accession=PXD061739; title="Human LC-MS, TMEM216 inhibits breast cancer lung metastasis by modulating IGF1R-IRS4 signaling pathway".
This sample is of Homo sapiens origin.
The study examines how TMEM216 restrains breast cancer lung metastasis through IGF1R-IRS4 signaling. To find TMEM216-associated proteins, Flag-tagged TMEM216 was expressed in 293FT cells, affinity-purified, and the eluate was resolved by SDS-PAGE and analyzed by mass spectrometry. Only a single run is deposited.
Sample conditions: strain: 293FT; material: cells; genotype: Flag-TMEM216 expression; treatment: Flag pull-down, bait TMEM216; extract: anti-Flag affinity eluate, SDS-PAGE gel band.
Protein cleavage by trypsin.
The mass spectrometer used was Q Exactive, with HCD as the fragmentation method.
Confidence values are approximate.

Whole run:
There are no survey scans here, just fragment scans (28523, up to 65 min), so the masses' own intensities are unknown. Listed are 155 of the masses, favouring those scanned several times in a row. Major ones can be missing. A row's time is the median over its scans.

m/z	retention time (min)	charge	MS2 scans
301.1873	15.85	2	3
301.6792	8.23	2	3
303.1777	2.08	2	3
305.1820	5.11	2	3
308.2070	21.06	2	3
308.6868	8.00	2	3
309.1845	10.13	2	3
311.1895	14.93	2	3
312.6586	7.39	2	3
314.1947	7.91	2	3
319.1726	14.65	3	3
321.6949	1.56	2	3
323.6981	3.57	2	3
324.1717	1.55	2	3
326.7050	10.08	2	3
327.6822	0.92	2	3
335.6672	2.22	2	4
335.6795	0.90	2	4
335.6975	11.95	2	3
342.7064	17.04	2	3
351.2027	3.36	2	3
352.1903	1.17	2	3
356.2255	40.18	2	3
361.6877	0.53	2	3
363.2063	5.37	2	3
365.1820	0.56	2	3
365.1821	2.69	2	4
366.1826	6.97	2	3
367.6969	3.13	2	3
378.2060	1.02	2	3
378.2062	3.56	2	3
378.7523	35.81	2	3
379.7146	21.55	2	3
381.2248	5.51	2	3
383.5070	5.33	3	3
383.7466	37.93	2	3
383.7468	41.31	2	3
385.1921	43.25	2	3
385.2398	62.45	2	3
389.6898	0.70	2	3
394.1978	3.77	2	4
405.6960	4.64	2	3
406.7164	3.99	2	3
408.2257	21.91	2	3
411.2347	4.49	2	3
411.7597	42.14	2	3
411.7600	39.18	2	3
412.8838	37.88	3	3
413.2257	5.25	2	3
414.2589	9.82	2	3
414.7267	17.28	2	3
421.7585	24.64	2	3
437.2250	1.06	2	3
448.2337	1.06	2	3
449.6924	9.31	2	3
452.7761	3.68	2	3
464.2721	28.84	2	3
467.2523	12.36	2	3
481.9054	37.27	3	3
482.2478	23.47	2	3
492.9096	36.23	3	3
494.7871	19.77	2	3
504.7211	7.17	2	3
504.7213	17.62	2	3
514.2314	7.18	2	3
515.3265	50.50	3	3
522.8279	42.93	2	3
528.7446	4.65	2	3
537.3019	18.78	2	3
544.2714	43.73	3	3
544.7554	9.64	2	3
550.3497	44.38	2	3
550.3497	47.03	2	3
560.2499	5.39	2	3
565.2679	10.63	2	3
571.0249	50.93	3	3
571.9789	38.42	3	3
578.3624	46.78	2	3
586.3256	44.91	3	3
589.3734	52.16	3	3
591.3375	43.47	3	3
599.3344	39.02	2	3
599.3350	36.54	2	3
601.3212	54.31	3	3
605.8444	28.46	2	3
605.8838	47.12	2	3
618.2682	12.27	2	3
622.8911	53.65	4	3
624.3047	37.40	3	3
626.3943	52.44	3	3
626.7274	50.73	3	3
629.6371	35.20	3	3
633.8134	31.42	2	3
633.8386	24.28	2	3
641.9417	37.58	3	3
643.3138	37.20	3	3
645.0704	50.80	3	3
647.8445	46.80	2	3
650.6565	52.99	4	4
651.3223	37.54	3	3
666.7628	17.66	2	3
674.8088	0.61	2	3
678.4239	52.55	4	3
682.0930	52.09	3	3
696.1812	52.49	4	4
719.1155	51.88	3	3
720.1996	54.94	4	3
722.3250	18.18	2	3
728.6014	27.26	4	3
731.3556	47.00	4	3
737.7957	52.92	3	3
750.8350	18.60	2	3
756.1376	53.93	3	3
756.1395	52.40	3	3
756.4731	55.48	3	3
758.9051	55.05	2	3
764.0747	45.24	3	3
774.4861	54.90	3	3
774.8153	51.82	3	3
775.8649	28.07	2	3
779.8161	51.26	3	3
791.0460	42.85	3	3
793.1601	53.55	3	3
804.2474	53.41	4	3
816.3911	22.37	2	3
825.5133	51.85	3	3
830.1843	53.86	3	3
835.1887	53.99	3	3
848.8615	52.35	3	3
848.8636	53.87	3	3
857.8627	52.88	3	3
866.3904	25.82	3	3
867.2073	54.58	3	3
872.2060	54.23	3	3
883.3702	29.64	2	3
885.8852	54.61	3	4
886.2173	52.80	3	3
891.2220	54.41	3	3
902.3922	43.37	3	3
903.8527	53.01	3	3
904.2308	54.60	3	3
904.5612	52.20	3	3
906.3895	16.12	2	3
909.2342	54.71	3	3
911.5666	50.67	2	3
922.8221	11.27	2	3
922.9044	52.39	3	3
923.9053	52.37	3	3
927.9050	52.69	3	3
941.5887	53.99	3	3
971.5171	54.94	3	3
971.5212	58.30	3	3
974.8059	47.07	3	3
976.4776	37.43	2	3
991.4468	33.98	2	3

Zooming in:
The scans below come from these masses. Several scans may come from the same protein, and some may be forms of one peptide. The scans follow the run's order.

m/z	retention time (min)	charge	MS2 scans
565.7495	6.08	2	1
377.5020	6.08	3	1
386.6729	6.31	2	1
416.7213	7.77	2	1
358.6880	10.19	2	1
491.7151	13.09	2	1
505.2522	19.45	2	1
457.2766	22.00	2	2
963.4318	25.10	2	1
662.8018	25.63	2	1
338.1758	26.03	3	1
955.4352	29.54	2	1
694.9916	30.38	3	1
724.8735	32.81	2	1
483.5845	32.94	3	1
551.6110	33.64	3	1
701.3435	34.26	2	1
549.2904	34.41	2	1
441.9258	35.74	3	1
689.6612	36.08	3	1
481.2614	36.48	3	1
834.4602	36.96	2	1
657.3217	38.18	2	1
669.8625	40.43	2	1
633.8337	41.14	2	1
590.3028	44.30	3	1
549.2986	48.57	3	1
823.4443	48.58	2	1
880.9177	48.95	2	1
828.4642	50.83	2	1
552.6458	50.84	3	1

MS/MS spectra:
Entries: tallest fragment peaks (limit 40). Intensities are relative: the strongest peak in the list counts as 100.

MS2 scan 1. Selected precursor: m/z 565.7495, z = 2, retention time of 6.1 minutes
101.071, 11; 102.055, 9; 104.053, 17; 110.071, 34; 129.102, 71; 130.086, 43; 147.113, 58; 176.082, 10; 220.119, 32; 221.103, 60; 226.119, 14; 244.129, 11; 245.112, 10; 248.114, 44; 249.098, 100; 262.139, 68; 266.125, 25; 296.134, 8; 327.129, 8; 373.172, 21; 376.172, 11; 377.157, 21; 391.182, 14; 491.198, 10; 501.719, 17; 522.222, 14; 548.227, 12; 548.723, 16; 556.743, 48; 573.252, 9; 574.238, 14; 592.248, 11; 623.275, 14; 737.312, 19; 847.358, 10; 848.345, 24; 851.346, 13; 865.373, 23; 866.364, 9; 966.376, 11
Top candidate: QHQNTMEDK
Match confidence: near certain
Peak annotations:
101.071	a1
102.055	immonium E
104.053	immonium M
110.071	immonium H
129.102	y1-H2O
130.086	y1-NH3
147.113	y1
244.129	y2-H2O
245.112	y2-NH3
248.114	b2-H2O
249.098	b2-NH3
262.139	y2
266.125	b2
296.134	b5-H2O++
373.172	y3-H2O
376.172	b3-H2O
377.157	b3-NH3
391.182	y3
491.198	b4-NH3
501.719	y8++
522.222	y4
556.743	prec-H2O++
592.248	b5-NH3
623.275	y5
737.312	y6
847.358	y7-H2O
848.345	y7-NH3
851.346	b7-H2O
865.373	y7
966.376	b8-H2O

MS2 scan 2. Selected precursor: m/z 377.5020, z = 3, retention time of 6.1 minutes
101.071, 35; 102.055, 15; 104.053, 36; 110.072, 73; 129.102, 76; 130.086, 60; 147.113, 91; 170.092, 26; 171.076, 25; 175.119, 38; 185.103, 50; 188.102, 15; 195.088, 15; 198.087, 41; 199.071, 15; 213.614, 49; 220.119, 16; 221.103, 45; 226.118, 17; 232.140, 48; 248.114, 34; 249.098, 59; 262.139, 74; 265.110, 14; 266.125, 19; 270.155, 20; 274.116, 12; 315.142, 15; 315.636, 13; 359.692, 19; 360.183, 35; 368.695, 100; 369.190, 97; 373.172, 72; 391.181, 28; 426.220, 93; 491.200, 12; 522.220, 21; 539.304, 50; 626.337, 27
The same neutral mass as scan 1, at another charge and at about the same time. Shared peaks include scan 1's b2, y1, y2, y3 and y4.
Top candidate: QHQNTMEDK
Match confidence: near certain
Peak annotations:
101.071	a1
102.055	immonium E
104.053	immonium M
110.072	immonium H
129.102	y1-H2O
130.086	y1-NH3
147.113	y1
248.114	b2-H2O
249.098	b2-NH3
262.139	y2
266.125	b2
373.172	y3-H2O
391.181	y3
491.200	b4-NH3
522.220	y4

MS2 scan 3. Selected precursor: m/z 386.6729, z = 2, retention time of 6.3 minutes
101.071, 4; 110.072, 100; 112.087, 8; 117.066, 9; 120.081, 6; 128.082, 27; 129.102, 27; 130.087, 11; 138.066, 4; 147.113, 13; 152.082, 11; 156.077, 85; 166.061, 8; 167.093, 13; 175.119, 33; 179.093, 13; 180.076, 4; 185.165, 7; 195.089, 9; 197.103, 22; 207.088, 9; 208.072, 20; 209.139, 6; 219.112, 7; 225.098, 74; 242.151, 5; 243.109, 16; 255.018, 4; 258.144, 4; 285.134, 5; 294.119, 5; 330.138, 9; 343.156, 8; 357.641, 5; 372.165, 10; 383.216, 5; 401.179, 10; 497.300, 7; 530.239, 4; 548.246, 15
Top candidate: SHFASSH
Match confidence: near certain
Peak annotations:
110.072	immonium H
120.081	immonium F
138.066	y1-H2O
156.077	y1
197.103	a2
207.088	b2-H2O
219.112	int FA
225.098	b2
243.109	y2
285.134	int HF
330.138	y3
343.156	y6++
372.165	b3
401.179	y4
530.239	b5
548.246	y5

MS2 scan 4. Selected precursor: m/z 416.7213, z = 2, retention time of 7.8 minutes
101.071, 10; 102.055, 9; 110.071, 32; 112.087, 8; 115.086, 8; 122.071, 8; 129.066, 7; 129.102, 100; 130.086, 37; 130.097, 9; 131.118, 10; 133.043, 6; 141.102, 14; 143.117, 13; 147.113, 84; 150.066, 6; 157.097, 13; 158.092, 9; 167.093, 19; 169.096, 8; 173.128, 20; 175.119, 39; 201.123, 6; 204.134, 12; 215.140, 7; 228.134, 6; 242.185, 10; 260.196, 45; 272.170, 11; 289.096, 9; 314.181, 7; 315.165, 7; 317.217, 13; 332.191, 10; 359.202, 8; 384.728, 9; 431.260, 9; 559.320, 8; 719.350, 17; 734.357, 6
Top candidate: IC[Carbamidomethyl]QVQGK
Match confidence: near certain
Peak annotations:
101.071	immonium Q
129.102	y1-H2O
130.086	y1-NH3
133.043	immonium C(cam)
147.113	y1
204.134	y2
314.181	y3-H2O
315.165	y3-NH3
332.191	y3
431.260	y4
559.320	y5
719.350	y6

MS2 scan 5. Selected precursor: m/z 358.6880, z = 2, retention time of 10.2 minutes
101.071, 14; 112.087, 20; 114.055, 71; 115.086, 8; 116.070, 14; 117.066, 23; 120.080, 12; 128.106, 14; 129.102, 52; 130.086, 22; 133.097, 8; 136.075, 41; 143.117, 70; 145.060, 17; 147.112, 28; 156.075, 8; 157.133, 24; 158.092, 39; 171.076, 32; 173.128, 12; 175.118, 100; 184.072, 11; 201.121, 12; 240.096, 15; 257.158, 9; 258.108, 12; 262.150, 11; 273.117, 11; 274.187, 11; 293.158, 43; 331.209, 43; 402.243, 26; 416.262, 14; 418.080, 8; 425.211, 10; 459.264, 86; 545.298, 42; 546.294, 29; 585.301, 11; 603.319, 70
Top candidate: [Acetyl]-AGSGAGVR
Match confidence: near certain
Peak annotations:
112.087	immonium R-NH3
114.055	b1
117.066	int GS-CO
145.060	int GS
158.092	y1-NH3
171.076	b2
175.118	y1
240.096	b3-H2O
257.158	y2-NH3
258.108	b3
273.117	int GSGA
274.187	y2
293.158	y7-H2O++
331.209	y3
402.243	y4
459.264	y5
546.294	y6
603.319	y7

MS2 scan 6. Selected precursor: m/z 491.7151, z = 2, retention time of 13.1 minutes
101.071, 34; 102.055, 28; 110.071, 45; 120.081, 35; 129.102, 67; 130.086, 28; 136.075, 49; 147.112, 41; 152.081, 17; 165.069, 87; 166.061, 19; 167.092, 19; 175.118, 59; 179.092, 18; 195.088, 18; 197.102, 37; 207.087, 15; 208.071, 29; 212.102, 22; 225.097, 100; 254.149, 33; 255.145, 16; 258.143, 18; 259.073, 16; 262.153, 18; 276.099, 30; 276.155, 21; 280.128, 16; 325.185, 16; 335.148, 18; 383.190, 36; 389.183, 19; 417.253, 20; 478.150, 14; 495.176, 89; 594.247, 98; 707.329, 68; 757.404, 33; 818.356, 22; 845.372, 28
Top candidate: M[Oxidation]QLVC[Carbamidomethyl]C[Carbamidomethyl]R
Match confidence: near certain
Peak annotations:
101.071	immonium Q
175.118	y1
212.102	b2-CH4SO
259.073	b2-NH3
276.099	b2
325.185	b3-CH4SO
335.148	y2
389.183	b3
478.150	y3-NH3
495.176	y3
594.247	y4
707.329	y5
818.356	y6-NH3

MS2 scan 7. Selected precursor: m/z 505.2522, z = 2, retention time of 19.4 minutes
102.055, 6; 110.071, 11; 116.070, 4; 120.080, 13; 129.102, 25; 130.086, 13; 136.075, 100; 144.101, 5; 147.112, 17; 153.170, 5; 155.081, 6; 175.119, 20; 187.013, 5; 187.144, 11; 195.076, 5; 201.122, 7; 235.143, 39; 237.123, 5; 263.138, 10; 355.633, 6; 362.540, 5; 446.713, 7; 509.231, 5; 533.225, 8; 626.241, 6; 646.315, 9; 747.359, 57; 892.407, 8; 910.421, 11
Top candidate: VYTLNEDR
Match confidence: near certain
Peak annotations:
102.055	immonium E
136.075	immonium Y
175.119	y1
235.143	a2
263.138	b2
446.713	y7-H2O++
533.225	y4
646.315	y5
747.359	y6
892.407	y7-H2O
910.421	y7

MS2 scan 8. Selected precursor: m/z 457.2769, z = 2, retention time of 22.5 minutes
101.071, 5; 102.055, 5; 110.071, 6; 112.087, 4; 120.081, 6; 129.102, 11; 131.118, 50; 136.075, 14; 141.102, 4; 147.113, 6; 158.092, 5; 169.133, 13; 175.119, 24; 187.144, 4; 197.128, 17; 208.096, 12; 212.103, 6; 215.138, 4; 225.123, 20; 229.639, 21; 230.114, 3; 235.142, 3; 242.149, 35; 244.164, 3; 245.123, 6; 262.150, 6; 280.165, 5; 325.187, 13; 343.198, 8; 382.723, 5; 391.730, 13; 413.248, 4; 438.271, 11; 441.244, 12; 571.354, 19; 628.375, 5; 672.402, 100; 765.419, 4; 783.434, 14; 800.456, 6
Top candidate: LQTLPVSR
Match confidence: near certain
Peak annotations:
101.071	immonium Q
112.087	immonium R-NH3
158.092	y1-NH3
169.133	int PV-CO
175.119	y1
187.144	int TL-CO
197.128	int PV
212.103	int QT-H2O
215.138	int TL
225.123	b2-NH3
229.639	y4++
230.114	int QT
242.149	b2
245.123	y2-NH3
262.150	y2
325.187	b3-H2O
343.198	b3
391.730	y7-H2O++
438.271	b4-H2O
441.244	y4-NH3
571.354	y5
672.402	y6
783.434	y7-NH3
800.456	y7

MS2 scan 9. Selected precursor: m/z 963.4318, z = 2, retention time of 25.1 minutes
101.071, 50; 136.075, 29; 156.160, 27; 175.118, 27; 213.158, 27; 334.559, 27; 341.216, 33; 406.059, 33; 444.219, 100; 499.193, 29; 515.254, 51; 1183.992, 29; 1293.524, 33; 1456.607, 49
Top candidate: VLQEYTSDDM[Oxidation]NVAPGDR
Match confidence: very likely
Peak annotations:
101.071	immonium Q
136.075	immonium Y
175.118	y1
213.158	b2
341.216	b3
444.219	y4
515.254	y5
1293.524	y12
1456.607	y13

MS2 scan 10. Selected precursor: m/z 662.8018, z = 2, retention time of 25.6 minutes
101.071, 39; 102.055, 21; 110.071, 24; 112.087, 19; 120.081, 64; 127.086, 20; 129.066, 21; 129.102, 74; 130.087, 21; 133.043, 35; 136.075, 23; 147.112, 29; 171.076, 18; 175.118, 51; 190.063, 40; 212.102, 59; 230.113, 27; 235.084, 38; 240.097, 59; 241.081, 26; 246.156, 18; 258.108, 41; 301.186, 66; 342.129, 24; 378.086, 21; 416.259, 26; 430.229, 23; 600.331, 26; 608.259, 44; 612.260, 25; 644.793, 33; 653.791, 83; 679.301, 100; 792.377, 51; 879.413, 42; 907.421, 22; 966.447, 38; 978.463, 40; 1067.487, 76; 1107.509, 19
Top candidate: QETSSLAC[Carbamidomethyl]C[Carbamidomethyl]LR
Match confidence: near certain
Peak annotations:
101.071	a1
102.055	immonium E
112.087	immonium R-NH3
133.043	immonium C(cam)
175.118	y1
230.113	a2
240.097	b2-H2O
241.081	b2-NH3
258.108	b2
342.129	b3-NH3
608.259	y4
653.791	prec-H2O++
679.301	y5
792.377	y6
879.413	y7
966.447	y8
1067.487	y9

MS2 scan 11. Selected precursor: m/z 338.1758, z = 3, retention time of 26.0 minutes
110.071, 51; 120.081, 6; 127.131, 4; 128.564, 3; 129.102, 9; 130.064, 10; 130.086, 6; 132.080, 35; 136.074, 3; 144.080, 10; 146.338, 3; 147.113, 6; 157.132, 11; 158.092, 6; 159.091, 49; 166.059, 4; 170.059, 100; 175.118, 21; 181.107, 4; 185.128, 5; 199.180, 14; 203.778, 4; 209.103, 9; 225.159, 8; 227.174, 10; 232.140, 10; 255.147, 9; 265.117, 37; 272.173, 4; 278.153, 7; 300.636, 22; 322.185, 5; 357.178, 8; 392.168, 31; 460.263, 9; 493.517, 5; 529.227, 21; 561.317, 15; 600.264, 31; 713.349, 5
Top candidate: WLLAHC[Carbamidomethyl]GR
Match confidence: near certain
Peak annotations:
110.071	immonium H
157.132	int LA-CO
158.092	y1-NH3
159.091	immonium W
175.118	y1
181.107	int AH-CO
185.128	int LA
199.180	int LL-CO
209.103	int AH
227.174	int LL
232.140	y2
265.117	y4++
272.173	a2
300.636	y5++
322.185	int LAH
357.178	y6++
392.168	y3
529.227	y4
600.264	y5
713.349	y6

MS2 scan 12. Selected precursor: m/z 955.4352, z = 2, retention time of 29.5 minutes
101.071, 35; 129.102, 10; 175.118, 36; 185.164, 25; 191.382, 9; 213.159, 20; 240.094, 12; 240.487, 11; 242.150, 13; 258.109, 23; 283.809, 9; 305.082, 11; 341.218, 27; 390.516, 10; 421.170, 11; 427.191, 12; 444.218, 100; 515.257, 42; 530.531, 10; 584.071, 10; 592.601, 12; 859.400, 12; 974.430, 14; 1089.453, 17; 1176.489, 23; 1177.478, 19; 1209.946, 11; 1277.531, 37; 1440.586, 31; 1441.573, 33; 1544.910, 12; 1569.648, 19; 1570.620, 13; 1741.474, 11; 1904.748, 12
Compared with scan 9, this peptide measures about 15.99 Da lighter. Recurring here: that scan's b2, b3, y1, y4 and y5. Moved by the same mass: scan 9's y12 to 1277.531, y13 to 1440.586.
Top candidate: VLQEYTSDDMNVAPGDR
Match confidence: near certain
Peak annotations:
101.071	immonium Q
175.118	y1
185.164	a2
213.159	b2
240.094	int QE-H2O
242.150	int LQ
258.109	int QE
341.218	b3
421.170	int QEY
427.191	y4-NH3
444.218	y4
515.257	y5
859.400	y8
974.430	y9
1089.453	y10
1176.489	y11
1277.531	y12
1440.586	y13
1569.648	y14

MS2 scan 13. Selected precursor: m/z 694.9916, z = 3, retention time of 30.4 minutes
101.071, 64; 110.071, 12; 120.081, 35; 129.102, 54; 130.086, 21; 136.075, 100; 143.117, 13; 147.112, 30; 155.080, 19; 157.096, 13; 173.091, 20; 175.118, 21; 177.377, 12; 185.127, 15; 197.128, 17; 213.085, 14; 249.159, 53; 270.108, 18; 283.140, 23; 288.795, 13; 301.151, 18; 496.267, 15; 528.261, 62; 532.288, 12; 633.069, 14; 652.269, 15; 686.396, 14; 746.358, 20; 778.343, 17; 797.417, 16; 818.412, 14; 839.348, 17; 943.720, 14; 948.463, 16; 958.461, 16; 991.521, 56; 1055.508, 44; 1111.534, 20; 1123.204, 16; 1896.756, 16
Top candidate: ATQMPEGGQGAPPM[Oxidation]YQLYK
Match confidence: very likely
Peak annotations:
101.071	immonium Q
129.102	y1-H2O
130.086	y1-NH3
136.075	immonium Y
147.112	y1
155.080	b2-H2O
173.091	b2
283.140	b3-H2O
301.151	b3
528.261	y8++
797.417	y6-CH4SO
958.461	y7
991.521	y8-CH4SO
1055.508	y8

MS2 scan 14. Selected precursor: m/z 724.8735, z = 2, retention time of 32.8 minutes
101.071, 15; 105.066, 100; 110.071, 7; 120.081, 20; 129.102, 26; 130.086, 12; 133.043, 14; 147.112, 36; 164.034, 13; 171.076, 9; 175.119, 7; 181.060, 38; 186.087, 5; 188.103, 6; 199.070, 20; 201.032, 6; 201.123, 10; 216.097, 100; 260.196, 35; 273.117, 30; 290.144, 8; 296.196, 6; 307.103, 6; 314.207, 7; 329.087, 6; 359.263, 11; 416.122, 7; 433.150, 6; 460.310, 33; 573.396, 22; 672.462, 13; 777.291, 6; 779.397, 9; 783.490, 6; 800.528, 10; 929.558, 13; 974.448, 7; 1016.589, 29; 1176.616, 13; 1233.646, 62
Top candidate: SQGC[Carbamidomethyl]SEQVLTVLK
Match confidence: near certain
Peak annotations:
101.071	immonium Q
129.102	y1-H2O
130.086	y1-NH3
133.043	immonium C(cam)
147.112	y1
186.087	int QG
188.103	a2
199.070	b2-NH3
201.123	int TV
216.097	b2
260.196	y2
273.117	b3
296.196	int VLT-H2O
314.207	int VLT
359.263	y3
416.122	b4-NH3
433.150	b4
460.310	y4
573.396	y5
672.462	y6
777.291	b7
783.490	y7-NH3
800.528	y7
929.558	y8
1016.589	y9
1176.616	y10
1233.646	y11

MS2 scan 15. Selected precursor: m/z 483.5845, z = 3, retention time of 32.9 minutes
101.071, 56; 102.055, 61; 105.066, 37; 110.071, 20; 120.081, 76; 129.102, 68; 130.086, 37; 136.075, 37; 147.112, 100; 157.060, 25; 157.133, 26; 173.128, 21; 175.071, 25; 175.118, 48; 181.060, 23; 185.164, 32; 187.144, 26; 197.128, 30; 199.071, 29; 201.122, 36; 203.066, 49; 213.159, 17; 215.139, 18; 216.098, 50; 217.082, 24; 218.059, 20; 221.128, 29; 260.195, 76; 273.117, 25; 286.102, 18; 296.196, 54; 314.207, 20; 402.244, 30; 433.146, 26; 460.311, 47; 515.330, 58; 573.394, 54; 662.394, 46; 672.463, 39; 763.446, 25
Same neutral mass as scan 14, at another charge and at about the same time. Shared peaks include that scan's b2, b3, b4, y1, y2, y4, y5 and y6.
Top candidate: SQGC[Carbamidomethyl]SEQVLTVLK
Match confidence: near certain
Peak annotations:
101.071	immonium Q
102.055	immonium E
129.102	y1-H2O
130.086	y1-NH3
147.112	y1
199.071	b2-NH3
216.098	b2
260.195	y2
273.117	b3
296.196	int VLT-H2O
314.207	int VLT
433.146	b4
460.311	y4
573.394	y5
672.463	y6

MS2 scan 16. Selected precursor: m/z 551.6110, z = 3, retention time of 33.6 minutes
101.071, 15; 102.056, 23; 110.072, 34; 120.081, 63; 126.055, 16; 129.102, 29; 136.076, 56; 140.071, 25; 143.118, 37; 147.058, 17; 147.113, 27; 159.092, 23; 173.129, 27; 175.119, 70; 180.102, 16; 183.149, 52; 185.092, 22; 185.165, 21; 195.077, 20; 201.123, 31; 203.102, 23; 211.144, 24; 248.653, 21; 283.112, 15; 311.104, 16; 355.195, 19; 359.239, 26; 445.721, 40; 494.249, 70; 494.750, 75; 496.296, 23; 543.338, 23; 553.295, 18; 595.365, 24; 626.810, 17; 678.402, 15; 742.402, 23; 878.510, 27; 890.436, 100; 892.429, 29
Top candidate: ETGLM[Oxidation]YSIM[Oxidation]VHALR
Match confidence: near certain
Peak annotations:
102.056	a1
110.072	immonium H
136.076	immonium Y
175.119	y1
203.102	a2
248.653	y4++
359.239	y3
496.296	y4
553.295	y9++
595.365	y5
626.810	y10++
678.402	y6-CH4SO
742.402	y6

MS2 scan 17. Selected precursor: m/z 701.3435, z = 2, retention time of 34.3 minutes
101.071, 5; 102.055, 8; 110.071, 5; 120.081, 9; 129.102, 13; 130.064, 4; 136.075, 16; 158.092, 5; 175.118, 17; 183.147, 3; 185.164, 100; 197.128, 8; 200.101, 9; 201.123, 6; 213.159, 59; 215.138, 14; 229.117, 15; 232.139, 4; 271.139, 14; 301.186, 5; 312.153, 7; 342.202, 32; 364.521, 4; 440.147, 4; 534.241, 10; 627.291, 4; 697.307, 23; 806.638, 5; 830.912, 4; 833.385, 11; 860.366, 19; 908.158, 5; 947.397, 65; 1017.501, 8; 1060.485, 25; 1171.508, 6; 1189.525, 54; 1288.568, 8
Top candidate: IVEISYYNMNR
Match confidence: near certain
Peak annotations:
102.055	immonium E
136.075	immonium Y
158.092	y1-NH3
175.118	y1
185.164	a2
201.123	int IS
213.159	b2
229.117	int VE
342.202	b3
534.241	y4
697.307	y5
860.366	y6
947.397	y7
1060.485	y8
1171.508	y9-H2O
1189.525	y9

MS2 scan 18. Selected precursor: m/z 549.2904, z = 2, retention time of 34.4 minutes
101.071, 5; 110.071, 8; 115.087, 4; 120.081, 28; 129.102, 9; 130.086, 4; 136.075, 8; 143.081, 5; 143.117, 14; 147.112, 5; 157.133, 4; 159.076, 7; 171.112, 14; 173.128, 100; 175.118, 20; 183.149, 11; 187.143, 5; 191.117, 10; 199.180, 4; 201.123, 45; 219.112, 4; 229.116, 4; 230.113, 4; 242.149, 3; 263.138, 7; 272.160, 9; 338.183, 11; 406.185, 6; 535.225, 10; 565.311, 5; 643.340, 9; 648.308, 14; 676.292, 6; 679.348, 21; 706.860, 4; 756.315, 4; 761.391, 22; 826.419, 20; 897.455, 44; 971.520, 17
Top candidate: SLAFNNIYR
Match confidence: near certain
Peak annotations:
120.081	immonium F
136.075	immonium Y
173.128	a2
175.118	y1
191.117	int AF-CO
201.123	b2
219.112	int AF
272.160	b3
338.183	y2
565.311	y4
679.348	y5
826.419	y6
897.455	y7

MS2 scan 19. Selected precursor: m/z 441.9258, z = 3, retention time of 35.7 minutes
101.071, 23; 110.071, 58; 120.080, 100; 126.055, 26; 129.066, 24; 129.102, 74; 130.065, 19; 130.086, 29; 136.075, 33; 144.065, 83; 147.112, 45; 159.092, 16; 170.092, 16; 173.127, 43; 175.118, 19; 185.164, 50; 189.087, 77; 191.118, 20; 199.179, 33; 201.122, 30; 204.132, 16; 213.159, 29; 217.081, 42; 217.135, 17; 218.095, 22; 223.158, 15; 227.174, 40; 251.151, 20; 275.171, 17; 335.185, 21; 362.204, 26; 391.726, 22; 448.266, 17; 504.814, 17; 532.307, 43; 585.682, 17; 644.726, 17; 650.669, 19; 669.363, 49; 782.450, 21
Top candidate: DTVLLLHGLSQK
Match confidence: near certain
Peak annotations:
101.071	immonium Q
110.071	immonium H
129.102	y1-H2O
130.086	y1-NH3
147.112	y1
189.087	a2
217.081	b2
275.171	y2
335.185	y6++
362.204	y3
391.726	y7++
448.266	y8++
504.814	y9++
532.307	y5
669.363	y6
782.450	y7

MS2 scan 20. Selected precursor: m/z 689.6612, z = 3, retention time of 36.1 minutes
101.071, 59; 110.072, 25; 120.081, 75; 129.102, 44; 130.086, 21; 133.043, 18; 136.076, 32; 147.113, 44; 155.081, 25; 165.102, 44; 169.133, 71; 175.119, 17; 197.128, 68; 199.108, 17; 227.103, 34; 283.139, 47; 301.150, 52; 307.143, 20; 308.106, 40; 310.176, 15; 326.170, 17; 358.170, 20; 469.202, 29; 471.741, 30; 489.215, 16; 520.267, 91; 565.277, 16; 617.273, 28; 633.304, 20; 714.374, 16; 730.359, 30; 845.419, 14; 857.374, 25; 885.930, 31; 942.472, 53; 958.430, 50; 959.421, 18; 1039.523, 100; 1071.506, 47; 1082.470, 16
Against scan 13, the neutral mass is about 15.99 Da lighter. Recurring here: scan 13's b3 and y1. Moved by the same mass, divided by the ion's charge: that scan's y7 to 942.472, y8 to 1039.523, y8++ to 520.267.
Top candidate: ATQMPEGGQGAPPMYQLYK
Match confidence: very likely
Peak annotations:
101.071	immonium Q
129.102	y1-H2O
130.086	y1-NH3
136.076	immonium Y
147.113	y1
155.081	b2-H2O
283.139	b3-H2O
301.150	b3
310.176	y2
469.202	int PEGGQ
471.741	y7++
489.215	int PPMY
520.267	y8++
617.273	int PPMYQ
633.304	int PMYQL
714.374	y5
730.359	int PPMYQL
845.419	y6
942.472	y7
1039.523	y8

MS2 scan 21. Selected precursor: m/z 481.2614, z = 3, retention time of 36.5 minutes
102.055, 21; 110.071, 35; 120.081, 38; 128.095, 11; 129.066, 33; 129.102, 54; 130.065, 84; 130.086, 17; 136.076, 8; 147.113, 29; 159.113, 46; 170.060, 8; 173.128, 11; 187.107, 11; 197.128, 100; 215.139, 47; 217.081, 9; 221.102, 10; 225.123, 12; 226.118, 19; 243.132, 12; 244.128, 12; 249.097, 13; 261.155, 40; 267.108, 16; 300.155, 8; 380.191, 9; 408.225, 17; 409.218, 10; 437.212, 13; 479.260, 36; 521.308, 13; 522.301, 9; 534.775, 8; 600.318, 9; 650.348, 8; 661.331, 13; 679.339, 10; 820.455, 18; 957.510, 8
Top candidate: EIIEHGIELFNK
Match confidence: near certain
Peak annotations:
102.055	a1
110.071	immonium H
120.081	immonium F
129.102	y1-H2O
130.086	y1-NH3
147.113	y1
215.139	a2
225.123	b2-H2O
243.132	b2
244.128	y2-NH3
249.097	int EH-H2O
261.155	y2
267.108	int EH
300.155	int GIE
380.191	int IEH
408.225	y3
437.212	int IEHG
479.260	y8++
521.308	y4
534.775	y9-H2O++
600.318	y10++
650.348	y5
661.331	b6-H2O
679.339	b6
820.455	y7
957.510	y8

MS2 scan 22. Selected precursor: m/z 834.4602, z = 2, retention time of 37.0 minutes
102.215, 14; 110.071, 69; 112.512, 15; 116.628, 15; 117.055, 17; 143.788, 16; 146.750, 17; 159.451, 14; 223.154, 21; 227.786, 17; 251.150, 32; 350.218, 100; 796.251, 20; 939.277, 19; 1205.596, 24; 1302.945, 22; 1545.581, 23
Top candidate: IVHIANDLFLQEQK
Match confidence: toss-up
Peak annotations:
110.071	immonium H
223.154	int HI-CO
251.150	int HI
350.218	b3
1205.596	y10

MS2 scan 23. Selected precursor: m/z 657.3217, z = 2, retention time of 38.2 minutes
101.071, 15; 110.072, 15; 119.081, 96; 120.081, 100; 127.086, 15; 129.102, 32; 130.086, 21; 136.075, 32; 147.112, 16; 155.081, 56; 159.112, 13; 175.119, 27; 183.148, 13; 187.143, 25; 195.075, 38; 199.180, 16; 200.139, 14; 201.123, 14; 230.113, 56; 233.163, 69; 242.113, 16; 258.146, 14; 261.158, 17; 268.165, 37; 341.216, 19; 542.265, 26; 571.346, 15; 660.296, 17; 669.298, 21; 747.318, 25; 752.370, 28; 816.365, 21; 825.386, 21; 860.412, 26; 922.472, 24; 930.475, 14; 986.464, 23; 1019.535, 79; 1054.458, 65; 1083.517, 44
Top candidate: TQPGLFAEM[Oxidation]FR at M+1
Match confidence: near certain
Peak annotations:
101.071	immonium Q
120.081	immonium F
175.119	y1
230.113	b2
268.165	int PGL
542.265	y9++
669.298	y5
752.370	y6-CH4SO
816.365	y6
922.472	y8-CH4SO
986.464	y8
1083.517	y9

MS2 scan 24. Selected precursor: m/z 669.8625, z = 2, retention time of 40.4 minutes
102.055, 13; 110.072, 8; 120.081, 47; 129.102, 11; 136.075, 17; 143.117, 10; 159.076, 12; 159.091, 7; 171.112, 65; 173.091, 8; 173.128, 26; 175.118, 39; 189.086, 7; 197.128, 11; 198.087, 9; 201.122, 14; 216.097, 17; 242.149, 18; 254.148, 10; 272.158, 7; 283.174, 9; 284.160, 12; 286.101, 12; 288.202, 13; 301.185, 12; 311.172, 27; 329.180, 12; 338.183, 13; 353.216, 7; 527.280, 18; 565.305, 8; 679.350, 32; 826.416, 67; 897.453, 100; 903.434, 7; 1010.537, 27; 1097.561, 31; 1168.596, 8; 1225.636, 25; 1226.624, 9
Relative to scan 18, this peptide measures about 241.14 Da heavier. The peaks in common include that scan's y1, y2, y4, y5, y6 and y7.
Top candidate: LGASLAFNNIYR
Match confidence: near certain
Peak annotations:
120.081	immonium F
136.075	immonium Y
143.117	a2
159.076	int AS
171.112	b2
173.128	int SL-CO
175.118	y1
198.087	int GAS-H2O
201.122	int SL
216.097	int GAS
242.149	b3
254.148	int ASL-H2O
272.158	int ASL
301.185	a4
311.172	b4-H2O
329.180	b4
338.183	y2
565.305	y4
679.350	y5
826.416	y6
897.453	y7
1010.537	y8
1097.561	y9
1168.596	y10
1225.636	y11

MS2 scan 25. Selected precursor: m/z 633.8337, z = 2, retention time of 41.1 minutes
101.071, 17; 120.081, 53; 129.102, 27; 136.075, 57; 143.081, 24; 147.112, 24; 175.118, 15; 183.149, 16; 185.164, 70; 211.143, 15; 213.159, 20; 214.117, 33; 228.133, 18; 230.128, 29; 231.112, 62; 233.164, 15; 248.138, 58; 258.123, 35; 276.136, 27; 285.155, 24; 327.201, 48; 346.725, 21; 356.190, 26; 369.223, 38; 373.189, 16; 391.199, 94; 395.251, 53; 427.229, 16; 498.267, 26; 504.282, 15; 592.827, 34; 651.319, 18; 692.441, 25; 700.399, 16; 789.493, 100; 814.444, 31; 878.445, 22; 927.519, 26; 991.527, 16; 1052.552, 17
Top candidate: QFINLM[Oxidation]LPM[Oxidation]K
Match confidence: near certain
Peak annotations:
101.071	a1
120.081	immonium F
129.102	y1-H2O
147.112	y1
248.138	a2
258.123	b2-H2O
276.136	b2
327.201	y3-CH4SO
373.189	y3-H2O
391.199	y3
504.282	y4
651.319	y5
700.399	y6-CH4SO
814.444	y7-CH4SO
878.445	y7
991.527	y8
Probably co-isolated: AAAAAAAAAASGAAIPPLIPPR/3 at m/z 633.70, with b2 143.081, y1 175.118, b3 214.117, b4 285.155, b5 356.190, y3 369.223, b6 427.229, b7 498.267, y6 692.441, y7 789.493

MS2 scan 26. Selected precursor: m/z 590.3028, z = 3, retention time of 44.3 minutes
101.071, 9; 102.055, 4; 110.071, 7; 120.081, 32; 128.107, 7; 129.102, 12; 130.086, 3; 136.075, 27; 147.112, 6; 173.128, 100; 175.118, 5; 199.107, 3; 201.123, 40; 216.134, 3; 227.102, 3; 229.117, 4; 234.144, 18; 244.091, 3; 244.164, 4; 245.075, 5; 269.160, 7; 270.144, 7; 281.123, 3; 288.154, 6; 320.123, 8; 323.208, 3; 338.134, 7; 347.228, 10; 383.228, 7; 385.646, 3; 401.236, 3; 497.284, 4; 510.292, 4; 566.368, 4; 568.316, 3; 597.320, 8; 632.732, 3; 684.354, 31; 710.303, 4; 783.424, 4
Top candidate: TVSLLDENNVSSYLSK
Match confidence: near certain
Peak annotations:
102.055	immonium E
129.102	y1-H2O
130.086	y1-NH3
136.075	immonium Y
147.112	y1
173.128	a2
201.123	b2
216.134	y2-H2O
229.117	int LD
234.144	y2
244.091	int EN
245.075	int DE
270.144	b3-H2O
288.154	b3
320.123	int SSY-H2O
338.134	int SSY
347.228	y3
383.228	b4-H2O
401.236	b4
510.292	y4
597.320	y5
684.354	y6
783.424	y7

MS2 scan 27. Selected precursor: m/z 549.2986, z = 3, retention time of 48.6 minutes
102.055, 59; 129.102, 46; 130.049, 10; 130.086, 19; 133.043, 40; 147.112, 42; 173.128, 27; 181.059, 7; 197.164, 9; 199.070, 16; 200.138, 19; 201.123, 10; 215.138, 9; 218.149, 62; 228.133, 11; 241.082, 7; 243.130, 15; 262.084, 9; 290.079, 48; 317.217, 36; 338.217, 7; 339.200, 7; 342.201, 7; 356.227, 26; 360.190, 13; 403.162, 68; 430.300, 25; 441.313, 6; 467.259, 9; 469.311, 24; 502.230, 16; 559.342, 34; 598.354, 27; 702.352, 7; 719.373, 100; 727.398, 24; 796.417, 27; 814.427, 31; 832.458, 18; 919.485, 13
Top candidate: KNILEESLC[Carbamidomethyl]ELVAK
Match confidence: near certain
Peak annotations:
102.055	immonium E
129.102	y1-H2O
130.086	y1-NH3
133.043	immonium C(cam)
147.112	y1
200.138	y2-H2O
201.123	y2-NH3
218.149	y2
228.133	int NI
262.084	int C[Carbamidomethyl]E-CO
290.079	int C[Carbamidomethyl]E
317.217	y3
338.217	b3-H2O
339.200	b3-NH3
342.201	int ELV
356.227	b3
360.190	y6++
403.162	int LC[Carbamidomethyl]E
430.300	y4
441.313	a4
469.311	b4
502.230	int C[Carbamidomethyl]ELV
559.342	y5
598.354	b5
702.352	y6-NH3
719.373	y6
727.398	b6
796.417	b7-H2O
814.427	b7
832.458	y7
919.485	y8

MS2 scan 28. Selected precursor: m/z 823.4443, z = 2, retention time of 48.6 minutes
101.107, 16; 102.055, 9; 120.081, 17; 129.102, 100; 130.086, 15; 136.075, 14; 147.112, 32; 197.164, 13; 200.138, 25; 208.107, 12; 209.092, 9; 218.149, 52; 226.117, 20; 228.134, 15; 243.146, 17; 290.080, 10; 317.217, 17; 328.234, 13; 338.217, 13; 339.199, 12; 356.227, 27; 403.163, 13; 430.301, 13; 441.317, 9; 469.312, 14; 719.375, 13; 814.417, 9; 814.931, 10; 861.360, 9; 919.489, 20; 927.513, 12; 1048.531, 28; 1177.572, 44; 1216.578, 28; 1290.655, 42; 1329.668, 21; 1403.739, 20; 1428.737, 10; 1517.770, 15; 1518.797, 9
Same neutral mass as scan 27, at another charge and at about the same time. Recurring here: that scan's b3, b4, y1, y2, y3, y4, y6 and y8.
Top candidate: KNILEESLC[Carbamidomethyl]ELVAK
Match confidence: near certain
Peak annotations:
101.107	a1
102.055	immonium E
129.102	y1-H2O
130.086	y1-NH3
147.112	y1
200.138	y2-H2O
218.149	y2
226.117	b2-NH3
228.134	int NI
243.146	b2
290.080	int C[Carbamidomethyl]E
317.217	y3
328.234	a3
338.217	b3-H2O
339.199	b3-NH3
356.227	b3
403.163	int LC[Carbamidomethyl]E
430.301	y4
441.317	a4
469.312	b4
719.375	y6
814.931	prec-NH3++
919.489	y8
927.513	b8
1048.531	y9
1177.572	y10
1216.578	b10
1290.655	y11
1329.668	b11
1403.739	y12
1428.737	b12
1517.770	y13

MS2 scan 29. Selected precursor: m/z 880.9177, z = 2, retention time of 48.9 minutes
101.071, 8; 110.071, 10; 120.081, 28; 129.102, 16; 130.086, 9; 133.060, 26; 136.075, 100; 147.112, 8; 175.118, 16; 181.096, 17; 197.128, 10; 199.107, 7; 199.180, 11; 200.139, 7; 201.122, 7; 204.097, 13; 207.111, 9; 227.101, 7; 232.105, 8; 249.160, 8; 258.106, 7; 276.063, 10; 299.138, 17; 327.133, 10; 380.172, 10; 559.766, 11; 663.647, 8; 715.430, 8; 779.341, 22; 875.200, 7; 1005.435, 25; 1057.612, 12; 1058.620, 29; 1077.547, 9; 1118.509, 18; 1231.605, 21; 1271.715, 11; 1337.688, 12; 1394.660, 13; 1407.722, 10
Top candidate: unassigned

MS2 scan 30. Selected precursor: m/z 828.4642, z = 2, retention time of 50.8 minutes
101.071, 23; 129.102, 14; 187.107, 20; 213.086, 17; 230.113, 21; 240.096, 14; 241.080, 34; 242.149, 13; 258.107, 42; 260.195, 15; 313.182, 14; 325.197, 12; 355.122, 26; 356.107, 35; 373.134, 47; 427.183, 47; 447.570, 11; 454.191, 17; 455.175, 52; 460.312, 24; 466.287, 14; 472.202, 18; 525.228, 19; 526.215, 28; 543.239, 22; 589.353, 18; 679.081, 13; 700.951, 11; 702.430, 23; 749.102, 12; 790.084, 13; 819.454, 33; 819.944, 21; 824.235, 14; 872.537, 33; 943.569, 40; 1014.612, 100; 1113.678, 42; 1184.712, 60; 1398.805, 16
Top candidate: QEDVAVAAAVLESLLK
Match confidence: near certain
Peak annotations:
101.071	a1
129.102	y1-H2O
230.113	a2
240.096	b2-H2O
241.080	b2-NH3
242.149	int AVA
258.107	b2
260.195	y2
355.122	b3-H2O
356.107	b3-NH3
373.134	b3
454.191	b4-H2O
455.175	b4-NH3
460.312	y4
472.202	b4
525.228	b5-H2O
526.215	b5-NH3
543.239	b5
589.353	y5
702.430	y6
819.454	prec-H2O++
819.944	prec-NH3++
872.537	y8
943.569	y9
1014.612	y10
1113.678	y11
1184.712	y12
1398.805	y14

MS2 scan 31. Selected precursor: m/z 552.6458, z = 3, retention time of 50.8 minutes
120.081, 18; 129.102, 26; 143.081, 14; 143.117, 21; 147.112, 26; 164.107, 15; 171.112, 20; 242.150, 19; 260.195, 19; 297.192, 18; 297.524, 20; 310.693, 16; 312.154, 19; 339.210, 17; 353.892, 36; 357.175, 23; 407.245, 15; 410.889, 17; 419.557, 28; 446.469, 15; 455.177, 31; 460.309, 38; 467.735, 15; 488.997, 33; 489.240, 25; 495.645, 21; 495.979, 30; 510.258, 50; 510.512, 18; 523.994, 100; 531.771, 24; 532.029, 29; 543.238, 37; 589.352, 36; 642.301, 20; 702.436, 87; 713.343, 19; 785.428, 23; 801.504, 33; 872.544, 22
The same neutral mass as scan 30, at another charge and at about the same time. Recurring here: that scan's b5, y2, y4, y5, y6 and y8.
Top candidate: QEDVAVAAAVLESLLK
Match confidence: near certain
Peak annotations:
129.102	y1-H2O
147.112	y1
242.150	int AVA
260.195	y2
455.177	b4-NH3
460.309	y4
543.238	b5
589.352	y5
642.301	b6
702.436	y6
713.343	b7
801.504	y7
872.544	y8

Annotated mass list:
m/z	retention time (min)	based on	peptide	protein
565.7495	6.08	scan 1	QHQNTMEDK	PRKDC
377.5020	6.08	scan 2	QHQNTMEDK	PRKDC
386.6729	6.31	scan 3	SHFASSH	PRKDC
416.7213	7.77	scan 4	IC[Carbamidomethyl]QVQGK	PPP4R3A (or a close relative)
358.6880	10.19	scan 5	[Acetyl]-AGSGAGVR	PRKDC
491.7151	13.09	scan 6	M[Oxidation]QLVC[Carbamidomethyl]C[Carbamidomethyl]R	PRKDC
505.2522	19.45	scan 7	VYTLNEDR	PPP4R3A (or a close relative)
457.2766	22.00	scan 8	LQTLPVSR	RFT1
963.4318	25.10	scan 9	VLQEYTSDDM[Oxidation]NVAPGDR	ARFGEF2
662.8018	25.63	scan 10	QETSSLAC[Carbamidomethyl]C[Carbamidomethyl]LR	ARFGEF2
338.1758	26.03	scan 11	WLLAHC[Carbamidomethyl]GR	PRKDC
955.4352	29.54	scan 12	VLQEYTSDDMNVAPGDR	ARFGEF2
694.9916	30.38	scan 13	ATQMPEGGQGAPPM[Oxidation]YQLYK	PRKDC
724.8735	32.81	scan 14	SQGC[Carbamidomethyl]SEQVLTVLK	PRKDC
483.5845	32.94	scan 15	SQGC[Carbamidomethyl]SEQVLTVLK	PRKDC
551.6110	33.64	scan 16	ETGLM[Oxidation]YSIM[Oxidation]VHALR	PRKDC
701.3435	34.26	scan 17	IVEISYYNMNR	ARFGEF2
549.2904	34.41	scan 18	SLAFNNIYR	PRKDC
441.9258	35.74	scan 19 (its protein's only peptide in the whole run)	DTVLLLHGLSQK	ATRIP (rests on one peptide)
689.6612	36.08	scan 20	ATQMPEGGQGAPPMYQLYK	PRKDC
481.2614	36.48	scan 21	EIIEHGIELFNK	ARFGEF2
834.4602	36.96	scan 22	IVHIANDLFLQEQK (uncertain)	PHKA1, if the peptide is right
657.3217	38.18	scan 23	TQPGLFAEM[Oxidation]FR at M+1	PHKA1
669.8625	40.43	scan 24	LGASLAFNNIYR	PRKDC
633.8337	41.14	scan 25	QFINLM[Oxidation]LPM[Oxidation]K	PRKDC
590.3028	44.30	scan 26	TVSLLDENNVSSYLSK	PRKDC
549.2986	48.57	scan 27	KNILEESLC[Carbamidomethyl]ELVAK	PRKDC
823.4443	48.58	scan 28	KNILEESLC[Carbamidomethyl]ELVAK	PRKDC
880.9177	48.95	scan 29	unknown	-
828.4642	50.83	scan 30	QEDVAVAAAVLESLLK	RFT1
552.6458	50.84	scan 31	QEDVAVAAAVLESLLK	RFT1

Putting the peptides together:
- Scans 1, 2, 3, 5, 6, 11, 13, 14, 15, 16, 18, 20, 24, 25, 26, 27 and 28: 13 peptides of DNA-dependent protein kinase catalytic subunit (PRKDC, P78527). These scans cover residues 2-9, 453-459, 945-963, 1076-1087, 1171-1178, 2334-2347, 2351-2359, 3290-3318, 3902-3908 and 3966-3989 of its 4128 residues.
- Scans 4 and 7: 2 peptides of Serine/threonine-protein phosphatase 4 regulatory subunit 3A (PPP4R3A, Q6IN85). These scans cover residues 10-17 and 97-103 of its 833 residues. Each could also come from a close relative.
- Scans 8, 30 and 31: 2 peptides of Man(5)GlcNAc(2)-PP-dolichol translocation protein RFT1 (RFT1, Q96AA3). These scans cover residues 213-220 and 319-334 of its 541 residues.
- Scans 9, 10, 12, 17 and 21: 4 peptides of Brefeldin A-inhibited guanine nucleotide-exchange protein 2 (ARFGEF2, Q9Y6D5). These scans cover residues 645-656, 1116-1126, 1307-1323 and 1654-1664 of its 1785 residues.